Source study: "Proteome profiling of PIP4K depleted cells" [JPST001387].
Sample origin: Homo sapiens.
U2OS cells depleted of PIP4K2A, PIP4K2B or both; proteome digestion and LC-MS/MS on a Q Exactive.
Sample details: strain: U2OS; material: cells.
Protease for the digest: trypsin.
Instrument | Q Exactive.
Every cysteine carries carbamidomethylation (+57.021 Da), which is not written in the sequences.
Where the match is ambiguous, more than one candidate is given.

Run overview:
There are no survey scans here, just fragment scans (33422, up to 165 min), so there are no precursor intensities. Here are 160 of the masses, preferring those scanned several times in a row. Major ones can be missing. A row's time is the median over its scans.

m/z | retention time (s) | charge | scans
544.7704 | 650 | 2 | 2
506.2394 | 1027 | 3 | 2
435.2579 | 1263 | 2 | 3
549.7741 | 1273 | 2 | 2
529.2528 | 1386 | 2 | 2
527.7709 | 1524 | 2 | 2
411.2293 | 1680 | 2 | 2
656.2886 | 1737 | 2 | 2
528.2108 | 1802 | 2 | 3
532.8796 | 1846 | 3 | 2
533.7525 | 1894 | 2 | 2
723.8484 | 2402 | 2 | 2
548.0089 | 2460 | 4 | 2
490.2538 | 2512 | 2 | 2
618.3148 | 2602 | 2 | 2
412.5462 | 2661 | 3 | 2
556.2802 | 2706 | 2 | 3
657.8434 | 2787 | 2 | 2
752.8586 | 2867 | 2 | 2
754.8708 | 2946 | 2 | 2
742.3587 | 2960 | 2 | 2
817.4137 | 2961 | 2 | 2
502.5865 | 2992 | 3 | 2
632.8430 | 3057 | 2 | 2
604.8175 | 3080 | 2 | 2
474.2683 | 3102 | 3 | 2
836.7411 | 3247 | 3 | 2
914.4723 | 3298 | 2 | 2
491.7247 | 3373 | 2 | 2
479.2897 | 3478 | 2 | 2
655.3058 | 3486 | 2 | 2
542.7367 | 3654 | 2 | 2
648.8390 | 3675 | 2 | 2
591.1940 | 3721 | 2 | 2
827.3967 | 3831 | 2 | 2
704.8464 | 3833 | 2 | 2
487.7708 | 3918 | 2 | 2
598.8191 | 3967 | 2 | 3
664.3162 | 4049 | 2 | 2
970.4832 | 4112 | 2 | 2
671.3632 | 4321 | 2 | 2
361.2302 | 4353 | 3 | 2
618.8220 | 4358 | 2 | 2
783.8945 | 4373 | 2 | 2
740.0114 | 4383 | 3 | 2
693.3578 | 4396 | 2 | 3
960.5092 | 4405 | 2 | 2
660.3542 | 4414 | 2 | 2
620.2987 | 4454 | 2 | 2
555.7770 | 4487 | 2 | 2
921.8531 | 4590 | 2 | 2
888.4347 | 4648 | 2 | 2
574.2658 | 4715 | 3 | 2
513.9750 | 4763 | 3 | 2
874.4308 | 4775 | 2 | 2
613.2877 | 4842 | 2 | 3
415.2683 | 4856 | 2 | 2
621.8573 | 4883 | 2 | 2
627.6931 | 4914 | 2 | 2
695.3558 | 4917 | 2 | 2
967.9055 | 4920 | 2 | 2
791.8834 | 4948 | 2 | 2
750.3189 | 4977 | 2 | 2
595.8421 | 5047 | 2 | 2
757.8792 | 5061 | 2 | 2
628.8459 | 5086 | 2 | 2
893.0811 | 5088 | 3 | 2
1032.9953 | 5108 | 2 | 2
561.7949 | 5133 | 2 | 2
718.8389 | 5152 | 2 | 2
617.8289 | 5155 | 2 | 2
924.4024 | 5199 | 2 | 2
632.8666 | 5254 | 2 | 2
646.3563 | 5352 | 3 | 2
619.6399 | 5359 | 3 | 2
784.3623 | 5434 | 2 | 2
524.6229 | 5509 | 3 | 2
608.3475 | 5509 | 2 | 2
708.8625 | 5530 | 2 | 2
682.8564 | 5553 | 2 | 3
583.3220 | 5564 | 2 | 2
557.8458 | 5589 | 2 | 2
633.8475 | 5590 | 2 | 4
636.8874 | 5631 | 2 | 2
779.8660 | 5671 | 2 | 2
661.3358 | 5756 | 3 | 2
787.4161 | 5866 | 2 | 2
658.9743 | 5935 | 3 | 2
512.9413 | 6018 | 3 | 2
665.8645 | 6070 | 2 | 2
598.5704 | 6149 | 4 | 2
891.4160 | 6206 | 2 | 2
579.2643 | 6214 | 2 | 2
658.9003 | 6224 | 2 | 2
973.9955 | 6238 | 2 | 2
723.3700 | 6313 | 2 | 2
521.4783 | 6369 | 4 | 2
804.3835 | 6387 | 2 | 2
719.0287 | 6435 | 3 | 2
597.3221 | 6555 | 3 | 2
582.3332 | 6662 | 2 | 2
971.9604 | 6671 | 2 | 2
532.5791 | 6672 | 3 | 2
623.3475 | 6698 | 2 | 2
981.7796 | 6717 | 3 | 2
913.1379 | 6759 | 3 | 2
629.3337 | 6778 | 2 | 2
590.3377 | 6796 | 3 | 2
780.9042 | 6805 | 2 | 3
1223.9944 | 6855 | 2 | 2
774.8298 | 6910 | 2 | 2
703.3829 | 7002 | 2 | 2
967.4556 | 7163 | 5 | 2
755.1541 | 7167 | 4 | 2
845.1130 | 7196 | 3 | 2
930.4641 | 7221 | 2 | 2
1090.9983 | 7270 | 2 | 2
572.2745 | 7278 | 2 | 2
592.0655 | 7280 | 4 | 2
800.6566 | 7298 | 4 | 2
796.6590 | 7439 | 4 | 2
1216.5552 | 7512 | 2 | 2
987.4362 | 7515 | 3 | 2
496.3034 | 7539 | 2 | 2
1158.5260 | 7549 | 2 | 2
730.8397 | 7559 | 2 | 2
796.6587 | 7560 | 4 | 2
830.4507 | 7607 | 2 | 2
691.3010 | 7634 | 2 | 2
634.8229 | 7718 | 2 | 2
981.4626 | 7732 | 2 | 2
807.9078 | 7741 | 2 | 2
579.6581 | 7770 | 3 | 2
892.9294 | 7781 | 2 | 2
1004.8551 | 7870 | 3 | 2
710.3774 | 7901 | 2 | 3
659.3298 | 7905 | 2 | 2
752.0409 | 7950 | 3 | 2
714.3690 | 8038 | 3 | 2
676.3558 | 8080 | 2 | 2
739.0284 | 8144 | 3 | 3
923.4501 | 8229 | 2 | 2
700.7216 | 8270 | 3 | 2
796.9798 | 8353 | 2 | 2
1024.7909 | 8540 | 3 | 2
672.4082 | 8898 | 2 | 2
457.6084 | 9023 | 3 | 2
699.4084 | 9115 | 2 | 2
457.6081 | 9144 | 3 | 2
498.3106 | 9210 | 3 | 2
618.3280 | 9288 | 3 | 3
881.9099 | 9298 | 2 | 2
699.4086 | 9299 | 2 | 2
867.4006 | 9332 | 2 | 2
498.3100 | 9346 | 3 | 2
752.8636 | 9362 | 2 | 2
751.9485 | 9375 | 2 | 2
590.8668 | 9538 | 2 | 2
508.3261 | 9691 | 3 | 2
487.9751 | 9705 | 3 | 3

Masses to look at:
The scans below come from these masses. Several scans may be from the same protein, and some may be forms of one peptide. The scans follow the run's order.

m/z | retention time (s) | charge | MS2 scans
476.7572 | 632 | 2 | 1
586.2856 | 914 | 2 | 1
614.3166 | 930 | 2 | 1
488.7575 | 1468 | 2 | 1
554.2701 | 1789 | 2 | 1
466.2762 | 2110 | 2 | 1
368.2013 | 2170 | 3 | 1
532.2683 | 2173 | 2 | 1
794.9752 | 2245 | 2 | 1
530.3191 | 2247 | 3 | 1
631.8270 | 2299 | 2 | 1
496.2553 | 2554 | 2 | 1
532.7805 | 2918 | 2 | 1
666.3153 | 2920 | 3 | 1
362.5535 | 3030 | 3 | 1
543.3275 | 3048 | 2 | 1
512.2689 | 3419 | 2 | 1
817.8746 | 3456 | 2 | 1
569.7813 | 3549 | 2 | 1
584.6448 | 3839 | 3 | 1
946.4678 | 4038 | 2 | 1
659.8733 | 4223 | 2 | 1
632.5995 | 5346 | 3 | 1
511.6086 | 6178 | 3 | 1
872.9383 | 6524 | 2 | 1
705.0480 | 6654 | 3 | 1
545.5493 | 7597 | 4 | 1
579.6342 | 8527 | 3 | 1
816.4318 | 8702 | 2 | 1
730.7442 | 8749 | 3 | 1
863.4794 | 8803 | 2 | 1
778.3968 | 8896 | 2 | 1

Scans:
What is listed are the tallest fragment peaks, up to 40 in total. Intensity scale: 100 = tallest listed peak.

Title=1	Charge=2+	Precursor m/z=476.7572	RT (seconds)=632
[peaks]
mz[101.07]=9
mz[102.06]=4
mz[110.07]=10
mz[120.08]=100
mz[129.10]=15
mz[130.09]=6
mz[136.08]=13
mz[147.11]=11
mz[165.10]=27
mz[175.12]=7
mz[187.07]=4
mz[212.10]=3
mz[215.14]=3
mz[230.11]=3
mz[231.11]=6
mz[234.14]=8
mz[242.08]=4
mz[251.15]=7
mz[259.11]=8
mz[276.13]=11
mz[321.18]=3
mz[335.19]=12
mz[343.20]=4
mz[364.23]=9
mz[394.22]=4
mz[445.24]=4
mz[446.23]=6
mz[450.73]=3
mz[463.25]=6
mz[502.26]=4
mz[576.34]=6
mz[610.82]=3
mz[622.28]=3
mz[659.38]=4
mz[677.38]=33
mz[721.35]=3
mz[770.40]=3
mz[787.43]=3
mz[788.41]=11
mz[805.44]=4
Interpretation: FQTLQTSK (confidence 0.99)
From: Nucleolar protein 11 (NOL11, Q9H8H0)
Peak labels:
mz,ion
147.11,y1
234.14,y2
335.19,y3
463.25,y4
576.34,y5
677.38,y6
805.44,y7
276.13,b2
129.10,y1-H2O
130.09,y1-NH3
445.24,y4-H2O
446.23,y4-NH3
659.38,y6-H2O
787.43,y7-H2O
788.41,y7-NH3
394.22,y7-H2O 2+
259.11,b2-NH3
212.10,int. QT-H2O
215.14,int. TL
230.11,int. QT
343.20,int. QTL
101.07,Imm-Q
120.08,Imm-F

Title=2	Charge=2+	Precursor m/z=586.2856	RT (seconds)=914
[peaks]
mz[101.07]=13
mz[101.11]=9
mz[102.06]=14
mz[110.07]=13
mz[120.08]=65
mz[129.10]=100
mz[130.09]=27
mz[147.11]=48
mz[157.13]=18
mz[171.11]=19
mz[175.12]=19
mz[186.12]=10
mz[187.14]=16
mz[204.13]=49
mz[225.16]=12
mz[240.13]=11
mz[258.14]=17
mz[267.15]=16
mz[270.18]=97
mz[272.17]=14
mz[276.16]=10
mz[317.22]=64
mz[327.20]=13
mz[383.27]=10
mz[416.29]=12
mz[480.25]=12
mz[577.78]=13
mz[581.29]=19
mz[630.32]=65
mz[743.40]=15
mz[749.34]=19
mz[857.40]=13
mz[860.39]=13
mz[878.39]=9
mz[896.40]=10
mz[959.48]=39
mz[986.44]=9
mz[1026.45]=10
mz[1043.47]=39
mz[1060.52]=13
Interpretation: KGEFETGFEK (confidence 0.99)
From: Eukaryotic peptide chain release factor GTP-binding subunit ERF3A (GSPT1, P15170) (or a close relative)
Peak labels:
mz,ion
147.11,y1
276.16,y2
480.25,y4
581.29,y5
857.40,y7
1043.47,y9
186.12,b2
129.10,y1-H2O
130.09,y1-NH3
258.14,y2-H2O
101.11,a1
577.78,p-NH3 2+
102.06,Imm-E
120.08,Imm-F

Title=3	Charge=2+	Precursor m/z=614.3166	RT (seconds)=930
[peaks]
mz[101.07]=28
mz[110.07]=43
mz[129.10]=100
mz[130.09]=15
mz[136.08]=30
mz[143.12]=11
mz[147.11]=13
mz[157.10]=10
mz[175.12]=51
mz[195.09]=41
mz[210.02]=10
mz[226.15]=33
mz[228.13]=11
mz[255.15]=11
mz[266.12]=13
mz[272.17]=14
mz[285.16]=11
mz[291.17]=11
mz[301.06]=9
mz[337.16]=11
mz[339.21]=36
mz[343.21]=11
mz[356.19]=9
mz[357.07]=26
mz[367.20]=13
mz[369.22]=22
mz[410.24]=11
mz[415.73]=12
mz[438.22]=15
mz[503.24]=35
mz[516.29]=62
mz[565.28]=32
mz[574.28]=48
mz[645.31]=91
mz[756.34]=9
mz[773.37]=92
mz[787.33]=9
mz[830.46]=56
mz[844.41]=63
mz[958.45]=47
Interpretation: VGLNAQAACAPR (confidence 0.99)
From: Nestin (NES, P48681)
Peak labels:
mz,ion
175.12,y1
272.17,y2
343.21,y3
503.24,y4
574.28,y5
645.31,y6
773.37,y7
844.41,y8
958.45,y9
157.10,b2
255.15,y2-NH3
756.34,y7-NH3
367.20,b4-NH3
129.10,a2
228.13,int. LN
285.16,int. GLN
356.19,int. GLNA
101.07,Imm-Q

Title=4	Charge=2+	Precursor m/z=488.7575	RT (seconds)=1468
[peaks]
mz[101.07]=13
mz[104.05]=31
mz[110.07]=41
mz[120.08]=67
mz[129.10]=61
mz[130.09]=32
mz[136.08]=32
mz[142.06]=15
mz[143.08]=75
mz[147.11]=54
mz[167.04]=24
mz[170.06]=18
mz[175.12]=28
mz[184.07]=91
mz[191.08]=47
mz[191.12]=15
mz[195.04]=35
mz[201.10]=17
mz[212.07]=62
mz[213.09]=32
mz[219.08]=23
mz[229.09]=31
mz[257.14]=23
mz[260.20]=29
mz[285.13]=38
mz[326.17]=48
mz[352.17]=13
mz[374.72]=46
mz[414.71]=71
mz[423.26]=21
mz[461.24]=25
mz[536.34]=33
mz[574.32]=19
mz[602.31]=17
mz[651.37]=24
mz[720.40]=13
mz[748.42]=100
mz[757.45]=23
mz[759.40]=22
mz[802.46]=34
Interpretation: NNPDLYLK (confidence 0.99)
From: Deoxyribonuclease TATDN1 (TATDN1, Q6P1N9)
Peak labels:
mz,ion
147.11,y1
260.20,y2
423.26,y3
536.34,y4
651.37,y5
748.42,y6
374.72,y6 2+
229.09,b2
129.10,y1-H2O
130.09,y1-NH3
212.07,b2-NH3
201.10,a2
326.17,int. PDL
136.08,Imm-Y

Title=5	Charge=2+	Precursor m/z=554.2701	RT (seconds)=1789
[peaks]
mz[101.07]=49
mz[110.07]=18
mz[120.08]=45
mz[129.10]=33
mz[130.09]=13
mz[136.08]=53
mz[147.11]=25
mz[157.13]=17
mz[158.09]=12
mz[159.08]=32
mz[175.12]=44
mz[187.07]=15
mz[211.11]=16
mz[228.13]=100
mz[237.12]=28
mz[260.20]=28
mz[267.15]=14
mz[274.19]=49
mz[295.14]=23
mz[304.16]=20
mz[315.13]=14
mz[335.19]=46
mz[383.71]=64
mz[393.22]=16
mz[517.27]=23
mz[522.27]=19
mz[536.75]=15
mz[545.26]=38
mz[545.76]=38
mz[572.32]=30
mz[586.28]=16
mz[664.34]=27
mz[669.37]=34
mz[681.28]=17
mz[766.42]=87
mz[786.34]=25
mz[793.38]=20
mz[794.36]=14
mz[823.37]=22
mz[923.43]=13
Interpretation: QRWDEAFR (confidence 0.99)
From: DNA repair nuclease/redox regulator APEX1 (APEX1, P27695)
Peak labels:
mz,ion
175.12,y1
393.22,y3
522.27,y4
823.37,y6
586.28,b4
158.09,y1-NH3
101.07,a1
545.26,p-H2O 2+
545.76,p-NH3 2+
120.08,Imm-F

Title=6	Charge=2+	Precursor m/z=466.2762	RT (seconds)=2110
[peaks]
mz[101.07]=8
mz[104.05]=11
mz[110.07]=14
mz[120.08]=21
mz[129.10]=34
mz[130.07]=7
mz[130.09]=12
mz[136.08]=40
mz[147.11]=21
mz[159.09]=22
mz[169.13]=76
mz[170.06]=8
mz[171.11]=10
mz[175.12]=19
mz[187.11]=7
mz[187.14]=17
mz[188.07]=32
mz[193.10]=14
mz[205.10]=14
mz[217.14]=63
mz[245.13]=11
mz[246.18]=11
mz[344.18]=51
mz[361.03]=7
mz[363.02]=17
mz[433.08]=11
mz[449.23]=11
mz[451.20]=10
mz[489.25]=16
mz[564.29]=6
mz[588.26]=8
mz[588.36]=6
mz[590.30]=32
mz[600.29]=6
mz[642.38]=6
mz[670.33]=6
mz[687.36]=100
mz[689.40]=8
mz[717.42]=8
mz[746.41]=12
Interpretation: TLTAEGLVK (confidence 0.90)
From: Zinc finger and BTB domain-containing protein 40 (ZBTB40, Q9NUA8)
Peak labels:
mz,ion
147.11,y1
246.18,y2
717.42,y7
129.10,y1-H2O
130.09,y1-NH3
187.14,a2

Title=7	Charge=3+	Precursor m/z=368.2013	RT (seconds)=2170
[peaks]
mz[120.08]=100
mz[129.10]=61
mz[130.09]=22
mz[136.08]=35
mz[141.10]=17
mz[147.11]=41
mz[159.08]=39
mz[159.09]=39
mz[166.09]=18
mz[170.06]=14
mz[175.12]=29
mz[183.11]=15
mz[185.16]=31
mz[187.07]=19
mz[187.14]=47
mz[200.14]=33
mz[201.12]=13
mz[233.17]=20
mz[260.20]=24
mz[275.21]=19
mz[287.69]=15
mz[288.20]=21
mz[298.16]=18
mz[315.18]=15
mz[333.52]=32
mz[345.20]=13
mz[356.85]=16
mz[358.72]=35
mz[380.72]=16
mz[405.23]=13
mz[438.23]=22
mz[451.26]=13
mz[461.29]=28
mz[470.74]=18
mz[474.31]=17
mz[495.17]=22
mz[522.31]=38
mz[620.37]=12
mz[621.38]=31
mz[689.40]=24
Interpretation: NLDADIWKK (confidence 0.99)
From: E3 ubiquitin-protein ligase UBR4 (UBR4, Q5T4S7)
Peak labels:
mz,ion
147.11,y1
275.21,y2
461.29,y3
287.69,y4 2+
689.40,y5
345.20,y5 2+
380.72,y6 2+
438.23,y7 2+
129.10,y1-H2O
130.09,y1-NH3
200.14,a2
159.09,Imm-W

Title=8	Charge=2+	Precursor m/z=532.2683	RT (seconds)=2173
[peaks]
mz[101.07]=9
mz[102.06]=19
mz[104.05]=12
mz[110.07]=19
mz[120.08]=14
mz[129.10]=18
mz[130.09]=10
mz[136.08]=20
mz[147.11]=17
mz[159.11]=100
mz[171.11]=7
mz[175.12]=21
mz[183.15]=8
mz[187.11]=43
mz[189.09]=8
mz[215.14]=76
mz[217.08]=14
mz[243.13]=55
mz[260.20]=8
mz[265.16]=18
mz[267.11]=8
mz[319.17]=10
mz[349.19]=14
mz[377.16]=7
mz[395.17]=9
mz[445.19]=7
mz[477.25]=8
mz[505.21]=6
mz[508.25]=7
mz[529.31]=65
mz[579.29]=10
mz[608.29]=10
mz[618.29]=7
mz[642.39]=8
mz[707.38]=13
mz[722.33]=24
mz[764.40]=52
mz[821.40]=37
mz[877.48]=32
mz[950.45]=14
Interpretation: LEVNMQAMK (confidence 0.99)
From: Myosin-10 (MYH10, P35580)
Peak labels:
mz,ion
147.11,y1
349.19,y3
477.25,y4
608.29,y5
722.33,y6
821.40,y7
950.45,y8
243.13,b2
129.10,y1-H2O
130.09,y1-NH3
215.14,a2
445.19,int. NMQA
101.07,Imm-Q
102.06,Imm-E
104.05,Imm-M

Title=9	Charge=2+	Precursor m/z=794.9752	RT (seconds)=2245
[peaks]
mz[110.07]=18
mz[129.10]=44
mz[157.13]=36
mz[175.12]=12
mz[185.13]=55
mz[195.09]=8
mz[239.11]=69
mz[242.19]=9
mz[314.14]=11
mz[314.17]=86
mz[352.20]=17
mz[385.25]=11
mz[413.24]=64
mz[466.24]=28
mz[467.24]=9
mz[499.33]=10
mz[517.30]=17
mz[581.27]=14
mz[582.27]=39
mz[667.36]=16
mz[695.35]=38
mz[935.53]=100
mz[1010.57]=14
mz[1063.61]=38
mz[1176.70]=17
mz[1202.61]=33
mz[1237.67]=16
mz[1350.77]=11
Interpretation: ALEVIKPAHILQEK (confidence 0.90)
From: Eukaryotic translation initiation factor 3 subunit A (EIF3A, Q14152)
Peak labels:
mz,ion
517.30,y4
935.53,y8
1063.61,y9
1176.70,y10
185.13,b2
314.17,b3
413.24,b4
129.10,y1-H2O
157.13,a2
385.25,a4
242.19,int. IK
110.07,Imm-H

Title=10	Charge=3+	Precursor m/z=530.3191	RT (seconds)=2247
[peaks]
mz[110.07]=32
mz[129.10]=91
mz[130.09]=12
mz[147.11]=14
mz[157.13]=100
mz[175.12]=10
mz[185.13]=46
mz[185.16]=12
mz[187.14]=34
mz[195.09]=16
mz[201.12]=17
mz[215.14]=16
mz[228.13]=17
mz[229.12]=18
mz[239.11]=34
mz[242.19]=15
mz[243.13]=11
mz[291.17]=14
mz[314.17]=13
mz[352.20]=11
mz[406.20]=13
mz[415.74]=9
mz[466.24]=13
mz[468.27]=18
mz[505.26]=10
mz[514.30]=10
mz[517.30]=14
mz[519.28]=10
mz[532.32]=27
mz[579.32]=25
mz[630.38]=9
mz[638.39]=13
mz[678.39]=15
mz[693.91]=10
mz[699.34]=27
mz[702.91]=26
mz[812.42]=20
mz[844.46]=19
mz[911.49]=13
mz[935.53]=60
The same neutral mass as scan 9, at another charge and at about the same time. Recurring here: scan 9's b2, b3, y4 and y8.
Interpretation: ALEVIKPAHILQEK (confidence 0.99)
From: Eukaryotic translation initiation factor 3 subunit A (EIF3A, Q14152)
Peak labels:
mz,ion
147.11,y1
517.30,y4
630.38,y5
935.53,y8
468.27,y8 2+
532.32,y9 2+
638.39,y11 2+
702.91,y12 2+
185.13,b2
314.17,b3
129.10,y1-H2O
130.09,y1-NH3
693.91,y12-H2O 2+
157.13,a2
201.12,int. EV-CO
215.14,int. LE-CO
229.12,int. EV
242.19,int. IK
243.13,int. LE
110.07,Imm-H

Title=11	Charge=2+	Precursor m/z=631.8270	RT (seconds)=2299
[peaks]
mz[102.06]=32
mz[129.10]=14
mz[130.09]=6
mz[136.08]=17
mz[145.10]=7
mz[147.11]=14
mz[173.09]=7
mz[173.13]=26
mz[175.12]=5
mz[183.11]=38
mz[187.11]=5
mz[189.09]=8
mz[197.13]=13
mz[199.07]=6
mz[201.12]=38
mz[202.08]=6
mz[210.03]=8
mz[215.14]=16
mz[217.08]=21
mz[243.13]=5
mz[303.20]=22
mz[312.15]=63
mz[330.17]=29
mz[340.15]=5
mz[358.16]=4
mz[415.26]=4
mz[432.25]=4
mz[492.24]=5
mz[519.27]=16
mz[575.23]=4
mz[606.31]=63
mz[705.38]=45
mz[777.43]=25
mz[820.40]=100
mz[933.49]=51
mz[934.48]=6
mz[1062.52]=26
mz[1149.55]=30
Interpretation: LSEIDVSSEGVK (confidence 0.99)
From: EF-hand domain-containing protein D2 (EFHD2, Q96C19)
Peak labels:
mz,ion
147.11,y1
303.20,y3
432.25,y4
519.27,y5
606.31,y6
705.38,y7
820.40,y8
933.49,y9
1062.52,y10
1149.55,y11
201.12,b2
330.17,b3
129.10,y1-H2O
130.09,y1-NH3
183.11,b2-H2O
312.15,b3-H2O
173.13,a2
187.11,int. VS
189.09,int. SE-CO
199.07,int. SE-H2O
215.14,int. EI-CO
217.08,int. SE
243.13,int. EI
340.15,int. EID-H2O
358.16,int. EID
102.06,Imm-E

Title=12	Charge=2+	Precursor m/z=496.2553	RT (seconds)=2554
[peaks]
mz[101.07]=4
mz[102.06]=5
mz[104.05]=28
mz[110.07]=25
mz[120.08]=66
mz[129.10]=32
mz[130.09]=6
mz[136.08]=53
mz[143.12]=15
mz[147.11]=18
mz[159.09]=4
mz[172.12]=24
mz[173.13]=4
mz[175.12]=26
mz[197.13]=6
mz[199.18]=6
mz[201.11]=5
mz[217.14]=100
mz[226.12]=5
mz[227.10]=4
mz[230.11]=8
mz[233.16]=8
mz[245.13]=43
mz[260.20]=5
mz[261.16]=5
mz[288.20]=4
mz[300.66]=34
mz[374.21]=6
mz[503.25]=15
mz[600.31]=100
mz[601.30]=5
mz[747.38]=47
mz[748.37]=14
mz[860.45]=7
Interpretation: MLFPEAQR (confidence 0.99)
From: Dimethyladenosine transferase 1, mitochondrial (TFB1M, Q8WVM0)
Peak labels:
mz,ion
175.12,y1
374.21,y3
503.25,y4
600.31,y5
300.66,y5 2+
747.38,y6
860.45,y7
245.13,b2
217.14,a2
227.10,int. PE
101.07,Imm-Q
102.06,Imm-E
104.05,Imm-M
120.08,Imm-F

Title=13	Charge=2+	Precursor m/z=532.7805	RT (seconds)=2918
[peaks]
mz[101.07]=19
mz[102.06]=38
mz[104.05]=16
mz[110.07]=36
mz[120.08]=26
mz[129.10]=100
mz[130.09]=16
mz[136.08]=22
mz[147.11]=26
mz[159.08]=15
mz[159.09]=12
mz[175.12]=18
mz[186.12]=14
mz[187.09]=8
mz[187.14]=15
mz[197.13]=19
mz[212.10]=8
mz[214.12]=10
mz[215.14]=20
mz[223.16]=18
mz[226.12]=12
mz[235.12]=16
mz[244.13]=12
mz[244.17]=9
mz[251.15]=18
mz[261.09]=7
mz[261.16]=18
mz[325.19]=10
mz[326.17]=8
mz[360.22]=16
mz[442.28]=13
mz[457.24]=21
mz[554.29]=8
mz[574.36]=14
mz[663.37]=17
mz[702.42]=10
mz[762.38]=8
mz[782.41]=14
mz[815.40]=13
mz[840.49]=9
Interpretation: no reliable match

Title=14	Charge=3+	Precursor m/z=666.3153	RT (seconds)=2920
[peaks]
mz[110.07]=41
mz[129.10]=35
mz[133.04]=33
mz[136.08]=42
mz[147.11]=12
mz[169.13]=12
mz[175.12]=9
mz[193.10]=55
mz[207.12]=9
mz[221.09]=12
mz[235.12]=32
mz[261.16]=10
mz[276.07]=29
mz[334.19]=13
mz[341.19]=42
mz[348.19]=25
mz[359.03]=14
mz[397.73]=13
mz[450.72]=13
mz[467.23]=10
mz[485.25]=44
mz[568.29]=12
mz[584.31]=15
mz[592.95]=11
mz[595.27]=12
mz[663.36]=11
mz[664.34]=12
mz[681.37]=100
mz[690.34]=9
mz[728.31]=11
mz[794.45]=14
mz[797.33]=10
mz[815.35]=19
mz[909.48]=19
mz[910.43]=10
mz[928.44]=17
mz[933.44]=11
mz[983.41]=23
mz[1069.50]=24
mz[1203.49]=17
Interpretation: GYPHLCSICDLPVHSNK (confidence 0.99)
From: Matrin-3 (MATR3, P43243)
Peak labels:
mz,ion
147.11,y1
261.16,y2
348.19,y3
485.25,y4
584.31,y5
681.37,y6
341.19,y6 2+
794.45,y7
397.73,y7 2+
909.48,y8
1069.50,y9
592.95,y15 3+
221.09,b2
568.29,b5
728.31,b6
815.35,b7
928.44,b8
1203.49,b10
129.10,y1-H2O
467.23,y4-H2O
663.36,y6-H2O
664.34,y6-NH3
797.33,b7-H2O
910.43,b8-H2O
193.10,a2
207.12,int. PH-CO
235.12,int. PH
276.07,int. CD
334.19,int. PVH
595.27,int. PHLCS
110.07,Imm-H
133.04,Imm-C(cam)
136.08,Imm-Y

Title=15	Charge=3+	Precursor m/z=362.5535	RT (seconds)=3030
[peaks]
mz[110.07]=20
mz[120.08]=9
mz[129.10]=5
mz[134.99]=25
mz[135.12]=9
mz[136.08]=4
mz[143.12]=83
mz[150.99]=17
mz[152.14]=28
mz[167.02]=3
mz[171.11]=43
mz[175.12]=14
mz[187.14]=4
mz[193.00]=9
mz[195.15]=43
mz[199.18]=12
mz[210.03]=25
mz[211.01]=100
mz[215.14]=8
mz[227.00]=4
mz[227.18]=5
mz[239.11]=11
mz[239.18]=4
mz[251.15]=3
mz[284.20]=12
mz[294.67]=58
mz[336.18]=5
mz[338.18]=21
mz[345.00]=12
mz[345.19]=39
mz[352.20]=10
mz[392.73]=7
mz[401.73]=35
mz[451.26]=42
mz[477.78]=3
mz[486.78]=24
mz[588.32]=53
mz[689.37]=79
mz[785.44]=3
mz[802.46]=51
Interpretation: LGILTHLYR (confidence 0.99)
From: N-acetyl-D-glucosamine kinase (NAGK, Q9UJ70)
Peak labels:
mz,ion
175.12,y1
338.18,y2
451.26,y3
588.32,y4
294.67,y4 2+
689.37,y5
345.19,y5 2+
802.46,y6
401.73,y6 2+
486.78,y8 2+
171.11,b2
284.20,b3
336.18,y5-H2O 2+
392.73,y6-H2O 2+
477.78,y8-H2O 2+
143.12,a2
187.14,int. LT-CO
199.18,int. IL-CO
215.14,int. LT
227.18,int. IL
239.11,int. TH
251.15,int. HL
352.20,int. LTH
110.07,Imm-H
136.08,Imm-Y

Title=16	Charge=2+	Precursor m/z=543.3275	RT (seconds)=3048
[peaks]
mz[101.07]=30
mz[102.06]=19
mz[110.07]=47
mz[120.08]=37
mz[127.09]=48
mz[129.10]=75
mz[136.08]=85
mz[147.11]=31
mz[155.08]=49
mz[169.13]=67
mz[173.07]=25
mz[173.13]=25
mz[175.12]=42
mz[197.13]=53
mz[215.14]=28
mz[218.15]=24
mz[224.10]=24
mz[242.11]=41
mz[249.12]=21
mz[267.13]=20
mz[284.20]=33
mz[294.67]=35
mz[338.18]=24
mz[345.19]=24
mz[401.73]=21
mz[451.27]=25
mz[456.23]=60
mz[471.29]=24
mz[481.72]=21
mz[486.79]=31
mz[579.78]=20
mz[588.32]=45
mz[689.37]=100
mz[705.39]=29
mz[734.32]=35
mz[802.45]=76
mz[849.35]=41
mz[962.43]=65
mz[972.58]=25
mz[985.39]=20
The same neutral mass as scan 15, at another charge and at about the same time. The peaks in common include that scan's y3, y4, y4 2+, y5, y5 2+, y6, y6 2+ and y8 2+.
Interpretation: LGILTHLYR (confidence 0.99)
From: N-acetyl-D-glucosamine kinase (NAGK, Q9UJ70)
Peak labels:
mz,ion
175.12,y1
338.18,y2
451.27,y3
588.32,y4
294.67,y4 2+
689.37,y5
345.19,y5 2+
802.45,y6
401.73,y6 2+
486.79,y8 2+
284.20,b3
110.07,Imm-H
136.08,Imm-Y
Probably co-isolated: GPSLNPVLDYDHGSR, charge 3, m/z 542.93; its peaks: b2 155.08, b3 242.11, y4 456.23, y6 734.32, y7 849.35, y8 962.43

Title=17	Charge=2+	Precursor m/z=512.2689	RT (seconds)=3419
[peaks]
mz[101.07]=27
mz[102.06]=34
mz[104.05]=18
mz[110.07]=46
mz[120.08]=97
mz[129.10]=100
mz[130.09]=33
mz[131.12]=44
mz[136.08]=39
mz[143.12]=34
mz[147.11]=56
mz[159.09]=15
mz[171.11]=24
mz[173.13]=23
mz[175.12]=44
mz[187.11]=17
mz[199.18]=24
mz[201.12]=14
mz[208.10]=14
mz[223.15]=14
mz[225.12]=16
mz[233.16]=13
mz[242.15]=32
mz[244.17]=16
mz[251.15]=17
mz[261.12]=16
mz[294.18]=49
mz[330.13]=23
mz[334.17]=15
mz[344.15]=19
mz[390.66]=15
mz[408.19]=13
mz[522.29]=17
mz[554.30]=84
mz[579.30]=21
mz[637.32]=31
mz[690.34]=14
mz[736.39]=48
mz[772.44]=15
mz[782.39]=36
Interpretation: IQPMPYFK (confidence 0.98)
From: Nucleolus and neural progenitor protein (NEPRO, Q6NW34)
Peak labels:
mz,ion
147.11,y1
294.18,y2
554.30,y4
782.39,y6
242.15,b2
129.10,y1-H2O
130.09,y1-NH3
225.12,b2-NH3
408.19,int. PYF
101.07,Imm-Q
104.05,Imm-M
120.08,Imm-F
136.08,Imm-Y

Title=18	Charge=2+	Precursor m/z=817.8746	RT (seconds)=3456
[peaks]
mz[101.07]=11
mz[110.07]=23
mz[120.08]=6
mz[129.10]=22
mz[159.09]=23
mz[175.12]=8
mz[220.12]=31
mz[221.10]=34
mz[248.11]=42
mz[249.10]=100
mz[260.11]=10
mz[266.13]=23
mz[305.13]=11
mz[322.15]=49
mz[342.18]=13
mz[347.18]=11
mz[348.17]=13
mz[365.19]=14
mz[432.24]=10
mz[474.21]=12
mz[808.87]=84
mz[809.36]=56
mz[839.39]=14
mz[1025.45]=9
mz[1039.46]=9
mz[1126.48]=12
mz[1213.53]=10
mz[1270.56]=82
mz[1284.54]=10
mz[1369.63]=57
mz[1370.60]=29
Interpretation: QHVGSSAEFMEAWR (confidence 0.99)
From: Calretinin (CALB2, P22676)
Peak labels:
mz,ion
175.12,y1
432.24,y3
839.39,y6
1039.46,y8
1126.48,y9
1213.53,y10
1270.56,y11
1369.63,y12
266.13,b2
365.19,b3
248.11,b2-H2O
249.10,b2-NH3
347.18,b3-H2O
348.17,b3-NH3
101.07,a1
808.87,p-H2O 2+
809.36,p-NH3 2+
110.07,Imm-H
120.08,Imm-F
159.09,Imm-W

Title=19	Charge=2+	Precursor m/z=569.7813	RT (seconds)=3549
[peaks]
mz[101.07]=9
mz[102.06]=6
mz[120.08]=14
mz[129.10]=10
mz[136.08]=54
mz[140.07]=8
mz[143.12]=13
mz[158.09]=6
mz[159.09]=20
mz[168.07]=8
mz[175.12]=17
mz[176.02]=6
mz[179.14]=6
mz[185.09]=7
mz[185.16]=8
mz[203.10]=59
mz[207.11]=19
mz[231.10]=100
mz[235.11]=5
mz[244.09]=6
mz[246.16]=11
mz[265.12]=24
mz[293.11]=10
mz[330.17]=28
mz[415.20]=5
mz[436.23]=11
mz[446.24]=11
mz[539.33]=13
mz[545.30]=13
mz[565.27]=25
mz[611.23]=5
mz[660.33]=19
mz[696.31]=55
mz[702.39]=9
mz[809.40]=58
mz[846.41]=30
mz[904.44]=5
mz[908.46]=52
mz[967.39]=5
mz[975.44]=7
Interpretation: TEVLMENFR (confidence 0.99)
From: RuvB-like 1 (RUVBL1, Q9Y265)
Peak labels:
mz,ion
175.12,y1
436.23,y3
565.27,y4
696.31,y5
809.40,y6
908.46,y7
231.10,b2
330.17,b3
158.09,y1-NH3
203.10,a2
244.09,int. EN
102.06,Imm-E
120.08,Imm-F

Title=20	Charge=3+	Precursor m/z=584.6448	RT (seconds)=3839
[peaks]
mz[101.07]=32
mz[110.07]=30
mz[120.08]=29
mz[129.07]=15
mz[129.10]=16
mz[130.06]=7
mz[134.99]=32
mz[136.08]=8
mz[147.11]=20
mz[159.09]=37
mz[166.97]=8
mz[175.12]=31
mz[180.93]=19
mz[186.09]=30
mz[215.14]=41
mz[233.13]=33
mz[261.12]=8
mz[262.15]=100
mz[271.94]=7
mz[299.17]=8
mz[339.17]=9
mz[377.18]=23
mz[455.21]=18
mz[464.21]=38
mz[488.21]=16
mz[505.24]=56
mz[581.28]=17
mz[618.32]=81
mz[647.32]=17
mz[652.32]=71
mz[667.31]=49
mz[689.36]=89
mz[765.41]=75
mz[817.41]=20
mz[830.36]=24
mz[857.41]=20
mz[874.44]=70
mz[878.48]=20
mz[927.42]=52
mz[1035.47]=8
Interpretation: LMHQAALLGQALQDSR (confidence 0.99)
From: Thioredoxin reductase 1, cytoplasmic (TXNRD1, Q16881)
Peak labels:
mz,ion
175.12,y1
262.15,y2
377.18,y3
505.24,y4
618.32,y5
689.36,y6
817.41,y7
874.44,y8
581.28,b5
652.32,b6
765.41,b7
878.48,b8
488.21,y4-NH3
857.41,y8-NH3
186.09,int. GQ
299.17,int. LGQ
101.07,Imm-Q
110.07,Imm-H

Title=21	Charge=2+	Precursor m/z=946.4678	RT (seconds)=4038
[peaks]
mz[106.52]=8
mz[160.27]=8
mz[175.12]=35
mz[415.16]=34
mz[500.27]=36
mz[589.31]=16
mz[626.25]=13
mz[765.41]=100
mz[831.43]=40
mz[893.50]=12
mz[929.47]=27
Interpretation: [Acetyl]-SNNGLDIQDKPPAPPMR (confidence 0.90)
From: Serine/threonine-protein kinase PAK 1 (PAK1, Q13153)
Peak labels:
mz,ion
175.12,y1
500.27,y4
765.41,y7
893.50,y8
415.16,b4
626.25,b6-NH3

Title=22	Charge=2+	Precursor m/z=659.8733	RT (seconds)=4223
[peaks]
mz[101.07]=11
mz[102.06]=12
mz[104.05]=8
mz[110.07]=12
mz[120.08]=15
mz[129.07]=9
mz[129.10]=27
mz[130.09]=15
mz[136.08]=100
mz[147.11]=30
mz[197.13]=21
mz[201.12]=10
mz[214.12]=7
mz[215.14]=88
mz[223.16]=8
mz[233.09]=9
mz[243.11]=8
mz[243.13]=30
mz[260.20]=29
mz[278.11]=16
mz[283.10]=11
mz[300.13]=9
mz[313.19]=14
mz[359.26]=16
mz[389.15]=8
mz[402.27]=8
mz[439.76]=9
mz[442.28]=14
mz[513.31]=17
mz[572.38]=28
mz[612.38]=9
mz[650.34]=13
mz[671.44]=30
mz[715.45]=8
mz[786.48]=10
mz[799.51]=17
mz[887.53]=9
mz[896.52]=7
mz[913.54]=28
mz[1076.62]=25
Interpretation: EIYNQVNVVLK (confidence 0.99)
From: CYFIP-related Rac1 interactor B (CYRIB, Q9NUQ9)
Peak labels:
mz,ion
147.11,y1
260.20,y2
359.26,y3
572.38,y5
671.44,y6
799.51,y7
913.54,y8
1076.62,y9
243.13,b2
129.10,y1-H2O
130.09,y1-NH3
896.52,y8-NH3
102.06,a1
215.14,a2
214.12,int. VN
243.11,int. NQ
278.11,int. YN
313.19,int. VNV
101.07,Imm-Q
136.08,Imm-Y

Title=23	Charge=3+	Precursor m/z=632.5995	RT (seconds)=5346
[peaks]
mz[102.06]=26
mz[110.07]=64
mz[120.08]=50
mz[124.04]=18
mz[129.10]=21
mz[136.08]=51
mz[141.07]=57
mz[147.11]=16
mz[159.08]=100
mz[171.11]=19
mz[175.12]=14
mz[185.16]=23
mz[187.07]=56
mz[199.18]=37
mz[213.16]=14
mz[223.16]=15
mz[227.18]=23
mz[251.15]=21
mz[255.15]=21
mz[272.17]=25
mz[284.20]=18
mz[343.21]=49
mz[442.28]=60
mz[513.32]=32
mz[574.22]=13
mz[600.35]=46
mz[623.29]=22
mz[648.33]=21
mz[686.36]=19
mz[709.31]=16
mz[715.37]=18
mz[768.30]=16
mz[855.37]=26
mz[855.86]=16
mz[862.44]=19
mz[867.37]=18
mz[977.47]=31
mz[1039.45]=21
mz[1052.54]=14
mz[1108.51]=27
Interpretation: GESDDFHMDFDSAVAPR (confidence 0.99)
From: DNA topoisomerase 2-alpha (TOP2A, P11388)
Peak labels:
mz,ion
175.12,y1
272.17,y2
343.21,y3
442.28,y4
513.32,y5
600.35,y6
715.37,y7
862.44,y8
977.47,y9
1108.51,y10
623.29,y11 2+
855.37,y15 2+
187.07,b2
255.15,y2-NH3
768.30,b14-H2O 2+
159.08,a2
171.11,int. AV
102.06,Imm-E
110.07,Imm-H
120.08,Imm-F

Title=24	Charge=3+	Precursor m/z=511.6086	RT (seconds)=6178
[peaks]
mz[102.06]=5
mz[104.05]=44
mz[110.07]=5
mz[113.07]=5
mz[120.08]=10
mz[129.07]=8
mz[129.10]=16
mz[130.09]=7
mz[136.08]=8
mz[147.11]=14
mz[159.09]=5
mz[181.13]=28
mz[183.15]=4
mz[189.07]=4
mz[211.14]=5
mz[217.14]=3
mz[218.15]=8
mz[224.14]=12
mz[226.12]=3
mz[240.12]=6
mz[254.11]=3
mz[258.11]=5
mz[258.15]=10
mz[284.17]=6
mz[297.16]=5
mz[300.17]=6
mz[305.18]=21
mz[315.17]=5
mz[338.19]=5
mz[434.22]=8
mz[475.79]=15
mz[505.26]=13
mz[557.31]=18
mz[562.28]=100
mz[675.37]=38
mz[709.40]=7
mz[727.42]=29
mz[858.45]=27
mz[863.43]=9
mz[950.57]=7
Interpretation: KEWLLGMLGAESAK (confidence 0.99)
From: DNA topoisomerase 2-alpha (TOP2A, P11388)
Peak labels:
mz,ion
147.11,y1
218.15,y2
305.18,y3
434.22,y4
505.26,y5
562.28,y6
675.37,y7
338.19,y7 2+
863.43,y9
258.15,b2
557.31,b4
727.42,b6
858.45,b7
129.10,y1-H2O
130.09,y1-NH3
709.40,b6-H2O
129.07,int. GA
189.07,int. GM
258.11,int. GAE
300.17,int. WL
102.06,Imm-E
104.05,Imm-M
159.09,Imm-W

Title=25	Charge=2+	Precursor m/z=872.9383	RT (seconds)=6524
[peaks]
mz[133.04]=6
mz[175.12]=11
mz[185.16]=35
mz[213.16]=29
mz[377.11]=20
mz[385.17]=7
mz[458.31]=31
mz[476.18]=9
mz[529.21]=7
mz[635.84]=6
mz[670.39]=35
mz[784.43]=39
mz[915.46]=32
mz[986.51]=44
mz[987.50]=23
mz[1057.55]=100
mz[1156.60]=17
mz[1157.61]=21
Interpretation: LVTDCVAAMNPDAVLR (confidence 0.99)
From: 3'(2'),5'-bisphosphate nucleotidase 1 (BPNT1, O95861)
Peak labels:
mz,ion
175.12,y1
458.31,y4
670.39,y6
784.43,y7
986.51,y9
1057.55,y10
213.16,b2
185.16,a2
377.11,int. TDC
476.18,int. VTDC
133.04,Imm-C(cam)

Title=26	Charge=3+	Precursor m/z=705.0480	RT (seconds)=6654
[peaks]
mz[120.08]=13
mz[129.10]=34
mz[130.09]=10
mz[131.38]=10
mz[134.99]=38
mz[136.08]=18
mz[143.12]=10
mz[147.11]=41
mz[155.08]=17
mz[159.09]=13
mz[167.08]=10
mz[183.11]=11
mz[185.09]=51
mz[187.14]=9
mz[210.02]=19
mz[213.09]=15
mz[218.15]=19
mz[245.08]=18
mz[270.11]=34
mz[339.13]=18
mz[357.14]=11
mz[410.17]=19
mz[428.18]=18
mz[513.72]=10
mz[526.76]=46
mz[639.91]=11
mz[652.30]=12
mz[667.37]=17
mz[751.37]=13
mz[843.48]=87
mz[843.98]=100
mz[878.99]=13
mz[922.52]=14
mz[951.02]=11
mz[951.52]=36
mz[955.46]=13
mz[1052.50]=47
Interpretation: DPGSAPSLGDRVPYVIISAAK (confidence 0.90)
From: DNA polymerase delta catalytic subunit (POLD1, P28340)
Peak labels:
mz,ion
147.11,y1
218.15,y2
843.48,y16 2+
878.99,y17 2+
922.52,y18 2+
951.02,y19 2+
213.09,b2
270.11,b3
357.14,b4
428.18,b5
129.10,y1-H2O
130.09,y1-NH3
339.13,b4-H2O
410.17,b5-H2O
185.09,a2
155.08,int. PG
136.08,Imm-Y
843.98,y16 2+ M+1

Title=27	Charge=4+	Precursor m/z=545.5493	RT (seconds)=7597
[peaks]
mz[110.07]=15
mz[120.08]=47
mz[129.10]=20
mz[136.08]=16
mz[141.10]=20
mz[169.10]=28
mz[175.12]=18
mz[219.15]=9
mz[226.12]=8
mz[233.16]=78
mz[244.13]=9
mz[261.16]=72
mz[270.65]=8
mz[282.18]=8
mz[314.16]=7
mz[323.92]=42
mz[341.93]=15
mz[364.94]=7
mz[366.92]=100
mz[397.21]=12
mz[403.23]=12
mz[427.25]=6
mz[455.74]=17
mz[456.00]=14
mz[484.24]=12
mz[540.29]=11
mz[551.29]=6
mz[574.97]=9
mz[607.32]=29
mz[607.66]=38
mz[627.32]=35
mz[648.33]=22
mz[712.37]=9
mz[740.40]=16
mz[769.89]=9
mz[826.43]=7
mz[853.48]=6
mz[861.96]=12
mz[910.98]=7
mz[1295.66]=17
Interpretation: LFVPALDKPETDLLSHLDR (confidence 0.99)
From: Dual specificity protein phosphatase 12 (DUSP12, Q9UNI6)
Peak labels:
mz,ion
175.12,y1
403.23,y3
540.29,y4
270.65,y4 2+
627.32,y5
314.16,y5 2+
740.40,y6
853.48,y7
427.25,y7 2+
1295.66,y11
648.33,y11 2+
712.37,y12 2+
769.89,y13 2+
826.43,y14 2+
551.29,y14 3+
861.96,y15 2+
574.97,y15 3+
607.32,y16 3+
455.74,y16 4+
261.16,b2
233.16,a2
141.10,int. PA-CO
169.10,int. PA
244.13,int. DK
282.18,int. PAL
397.21,int. PALD
110.07,Imm-H
120.08,Imm-F
456.00,y16 4+ M+1
607.66,y16 3+ M+1

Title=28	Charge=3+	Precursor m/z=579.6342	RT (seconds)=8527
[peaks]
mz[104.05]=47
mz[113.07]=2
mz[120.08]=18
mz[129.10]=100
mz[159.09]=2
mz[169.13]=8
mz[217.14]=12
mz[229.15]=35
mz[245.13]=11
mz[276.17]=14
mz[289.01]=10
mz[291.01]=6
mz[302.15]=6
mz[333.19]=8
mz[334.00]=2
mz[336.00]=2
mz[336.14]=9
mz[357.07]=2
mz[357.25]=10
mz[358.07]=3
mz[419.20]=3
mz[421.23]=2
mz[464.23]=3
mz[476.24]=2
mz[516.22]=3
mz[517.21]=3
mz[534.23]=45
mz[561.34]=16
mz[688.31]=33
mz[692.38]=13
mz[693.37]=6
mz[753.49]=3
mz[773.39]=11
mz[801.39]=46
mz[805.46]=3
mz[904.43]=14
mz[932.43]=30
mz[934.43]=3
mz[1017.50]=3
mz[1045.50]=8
Interpretation: RFDDPGLMLMGFKPL (confidence 0.99)
From: X-ray repair cross-complementing protein 6 (XRCC6, P12956)
Peak labels:
mz,ion
229.15,y2
357.25,y3
561.34,y5
692.38,y6
805.46,y7
419.20,b3
534.23,b4
688.31,b6
801.39,b7
932.43,b8
516.22,b4-H2O
517.21,b4-NH3
336.14,b6-NH3 2+
904.43,a8
217.14,int. LM-CO
245.13,int. LM
276.17,int. FK
302.15,int. GLM
333.19,int. GFK
464.23,int. MGFK
104.05,Imm-M
120.08,Imm-F

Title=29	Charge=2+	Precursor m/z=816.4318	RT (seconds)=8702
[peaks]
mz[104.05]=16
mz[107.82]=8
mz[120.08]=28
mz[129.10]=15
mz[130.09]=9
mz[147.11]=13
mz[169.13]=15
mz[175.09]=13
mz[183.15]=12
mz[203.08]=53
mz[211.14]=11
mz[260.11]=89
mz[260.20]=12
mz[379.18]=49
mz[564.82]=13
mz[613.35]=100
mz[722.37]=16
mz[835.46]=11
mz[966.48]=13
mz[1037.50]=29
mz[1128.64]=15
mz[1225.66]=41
Interpretation: MAGFPPLVAEDIMLK (confidence 0.90)
From: Nitric oxide-associated protein 1 (NOA1, Q8NC60)
Peak labels:
mz,ion
147.11,y1
260.20,y2
1128.64,y10
564.82,y10 2+
1225.66,y11
613.35,y11 2+
203.08,b2
260.11,b3
129.10,y1-H2O
130.09,y1-NH3
175.09,a2
183.15,int. PL-CO
211.14,int. PL
104.05,Imm-M
120.08,Imm-F

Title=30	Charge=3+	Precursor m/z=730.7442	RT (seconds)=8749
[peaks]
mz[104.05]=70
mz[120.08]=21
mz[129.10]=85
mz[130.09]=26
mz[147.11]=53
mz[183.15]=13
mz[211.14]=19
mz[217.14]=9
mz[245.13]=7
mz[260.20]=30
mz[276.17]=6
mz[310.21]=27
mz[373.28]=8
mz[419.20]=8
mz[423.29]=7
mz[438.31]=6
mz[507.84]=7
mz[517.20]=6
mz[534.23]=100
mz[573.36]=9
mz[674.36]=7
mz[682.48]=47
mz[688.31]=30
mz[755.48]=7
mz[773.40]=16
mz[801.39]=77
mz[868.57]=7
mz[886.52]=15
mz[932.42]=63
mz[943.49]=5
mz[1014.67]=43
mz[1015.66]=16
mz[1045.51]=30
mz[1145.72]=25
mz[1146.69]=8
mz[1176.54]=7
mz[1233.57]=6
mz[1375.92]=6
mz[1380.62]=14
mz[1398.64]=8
Relative to scan 28, this peptide measures about 453.33 Da heavier. The peaks in common include that scan's b3, b4, b6, b7 and b8. Moved by the same mass: scan 28's y2 to 682.48 (y6 here), y5 to 1014.67 (y9 here), y6 to 1145.72 (y10 here).
Interpretation: RFDDPGLMLMGFKPLVLLK (confidence 0.99)
From: X-ray repair cross-complementing protein 6 (XRCC6, P12956)
Peak labels:
mz,ion
147.11,y1
260.20,y2
373.28,y3
682.48,y6
1014.67,y9
507.84,y9 2+
1145.72,y10
573.36,y10 2+
886.52,y16 2+
419.20,b3
534.23,b4
688.31,b6
801.39,b7
932.42,b8
1045.51,b9
1176.54,b10
1233.57,b11
1380.62,b12
129.10,y1-H2O
130.09,y1-NH3
517.20,b4-NH3
183.15,int. PL-CO
211.14,int. PL
217.14,int. LM-CO
245.13,int. LM
276.17,int. FK
310.21,int. PLV
423.29,int. PLVL
438.31,int. KPLV
104.05,Imm-M
120.08,Imm-F

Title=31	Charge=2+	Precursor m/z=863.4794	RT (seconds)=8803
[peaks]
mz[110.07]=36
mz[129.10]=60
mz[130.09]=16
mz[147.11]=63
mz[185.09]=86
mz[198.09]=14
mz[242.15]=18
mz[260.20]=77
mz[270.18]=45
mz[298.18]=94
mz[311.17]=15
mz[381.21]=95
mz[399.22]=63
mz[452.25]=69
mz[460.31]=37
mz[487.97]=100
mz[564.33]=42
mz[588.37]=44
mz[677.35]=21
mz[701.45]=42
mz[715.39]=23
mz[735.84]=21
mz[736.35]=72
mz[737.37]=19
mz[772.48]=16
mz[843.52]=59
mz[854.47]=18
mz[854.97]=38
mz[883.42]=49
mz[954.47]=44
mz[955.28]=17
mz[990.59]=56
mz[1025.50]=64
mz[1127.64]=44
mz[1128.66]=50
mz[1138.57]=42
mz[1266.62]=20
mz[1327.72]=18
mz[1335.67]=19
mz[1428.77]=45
Interpretation: [Acetyl]-AALTAEHFAALQSLLK (confidence 0.99)
From: COMM domain-containing protein 9 (COMMD9, Q9P000)
Peak labels:
mz,ion
147.11,y1
260.20,y2
460.31,y4
588.37,y5
701.45,y6
772.48,y7
843.52,y8
990.59,y9
1127.64,y10
564.33,y10 2+
1327.72,y12
1428.77,y13
185.09,b2
298.18,b3
399.22,b4
736.35,b7
883.42,b8
954.47,b9
1025.50,b10
1138.57,b11
1266.62,b12
677.35,b13 2+
129.10,y1-H2O
130.09,y1-NH3
381.21,b4-H2O
452.25,b5-H2O
1335.67,b13-H2O
270.18,a3
854.47,p-H2O 2+
854.97,p-NH3 2+
242.15,int. LQ
110.07,Imm-H

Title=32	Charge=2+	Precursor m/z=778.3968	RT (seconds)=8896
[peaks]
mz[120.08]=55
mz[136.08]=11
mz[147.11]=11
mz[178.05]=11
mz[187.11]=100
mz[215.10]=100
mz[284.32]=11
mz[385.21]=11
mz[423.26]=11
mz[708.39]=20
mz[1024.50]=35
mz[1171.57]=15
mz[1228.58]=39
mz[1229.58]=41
Interpretation: DVIGFNMAGLDYLK (confidence 0.99)
From: WD repeat-containing protein 3 (WDR3, Q9UNX4)
Peak labels:
mz,ion
147.11,y1
423.26,y3
708.39,y6
1024.50,y9
1171.57,y10
1228.58,y11
215.10,b2
385.21,b4
187.11,a2
120.08,Imm-F
136.08,Imm-Y
1229.58,y11 M+1

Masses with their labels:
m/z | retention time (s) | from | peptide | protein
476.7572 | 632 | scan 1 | FQTLQTSK | NOL11
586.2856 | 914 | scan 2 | KGEFETGFEK | GSPT1 (or a close relative)
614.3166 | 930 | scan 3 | VGLNAQAACAPR | NES
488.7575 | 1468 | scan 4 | NNPDLYLK | TATDN1
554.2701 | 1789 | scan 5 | QRWDEAFR | APEX1
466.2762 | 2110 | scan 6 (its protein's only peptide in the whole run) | TLTAEGLVK | ZBTB40 (rests on one peptide)
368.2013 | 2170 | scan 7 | NLDADIWKK | UBR4
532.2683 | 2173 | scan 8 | LEVNMQAMK | MYH10
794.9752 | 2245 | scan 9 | ALEVIKPAHILQEK | EIF3A
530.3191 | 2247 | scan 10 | ALEVIKPAHILQEK | EIF3A
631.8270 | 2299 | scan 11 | LSEIDVSSEGVK | EFHD2
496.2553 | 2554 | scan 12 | MLFPEAQR | TFB1M
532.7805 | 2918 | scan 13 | unassigned | -
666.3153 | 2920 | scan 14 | GYPHLCSICDLPVHSNK | MATR3
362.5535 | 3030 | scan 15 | LGILTHLYR | NAGK
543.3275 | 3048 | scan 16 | LGILTHLYR | NAGK
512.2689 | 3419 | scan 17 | IQPMPYFK | NEPRO
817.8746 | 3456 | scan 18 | QHVGSSAEFMEAWR | CALB2
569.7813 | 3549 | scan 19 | TEVLMENFR | RUVBL1
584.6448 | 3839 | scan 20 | LMHQAALLGQALQDSR | TXNRD1
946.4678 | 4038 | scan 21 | [Acetyl]-SNNGLDIQDKPPAPPMR | PAK1
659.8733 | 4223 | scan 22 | EIYNQVNVVLK | CYRIB
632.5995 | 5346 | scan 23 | GESDDFHMDFDSAVAPR | TOP2A
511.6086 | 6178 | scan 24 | KEWLLGMLGAESAK | TOP2A
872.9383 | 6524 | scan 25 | LVTDCVAAMNPDAVLR | BPNT1
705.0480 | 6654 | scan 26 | DPGSAPSLGDRVPYVIISAAK | POLD1
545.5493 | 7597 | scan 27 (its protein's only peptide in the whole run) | LFVPALDKPETDLLSHLDR | DUSP12 (rests on one peptide)
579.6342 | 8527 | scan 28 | RFDDPGLMLMGFKPL | XRCC6
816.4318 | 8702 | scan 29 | MAGFPPLVAEDIMLK | NOA1
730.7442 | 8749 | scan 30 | RFDDPGLMLMGFKPLVLLK | XRCC6
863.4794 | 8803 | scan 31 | [Acetyl]-AALTAEHFAALQSLLK | COMMD9
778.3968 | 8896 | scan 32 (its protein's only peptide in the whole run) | DVIGFNMAGLDYLK | WDR3 (rests on one peptide)

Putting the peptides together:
- Scans 23 and 24: 2 peptides of DNA topoisomerase 2-alpha (TOP2A, P11388). These scans cover residues 1034-1047 and 1493-1509 of its 1531 residues.
- Scans 28 and 30: 2 peptides of X-ray repair cross-complementing protein 6 (XRCC6, P12956). These scans cover residues 339-357 of its 609 residues.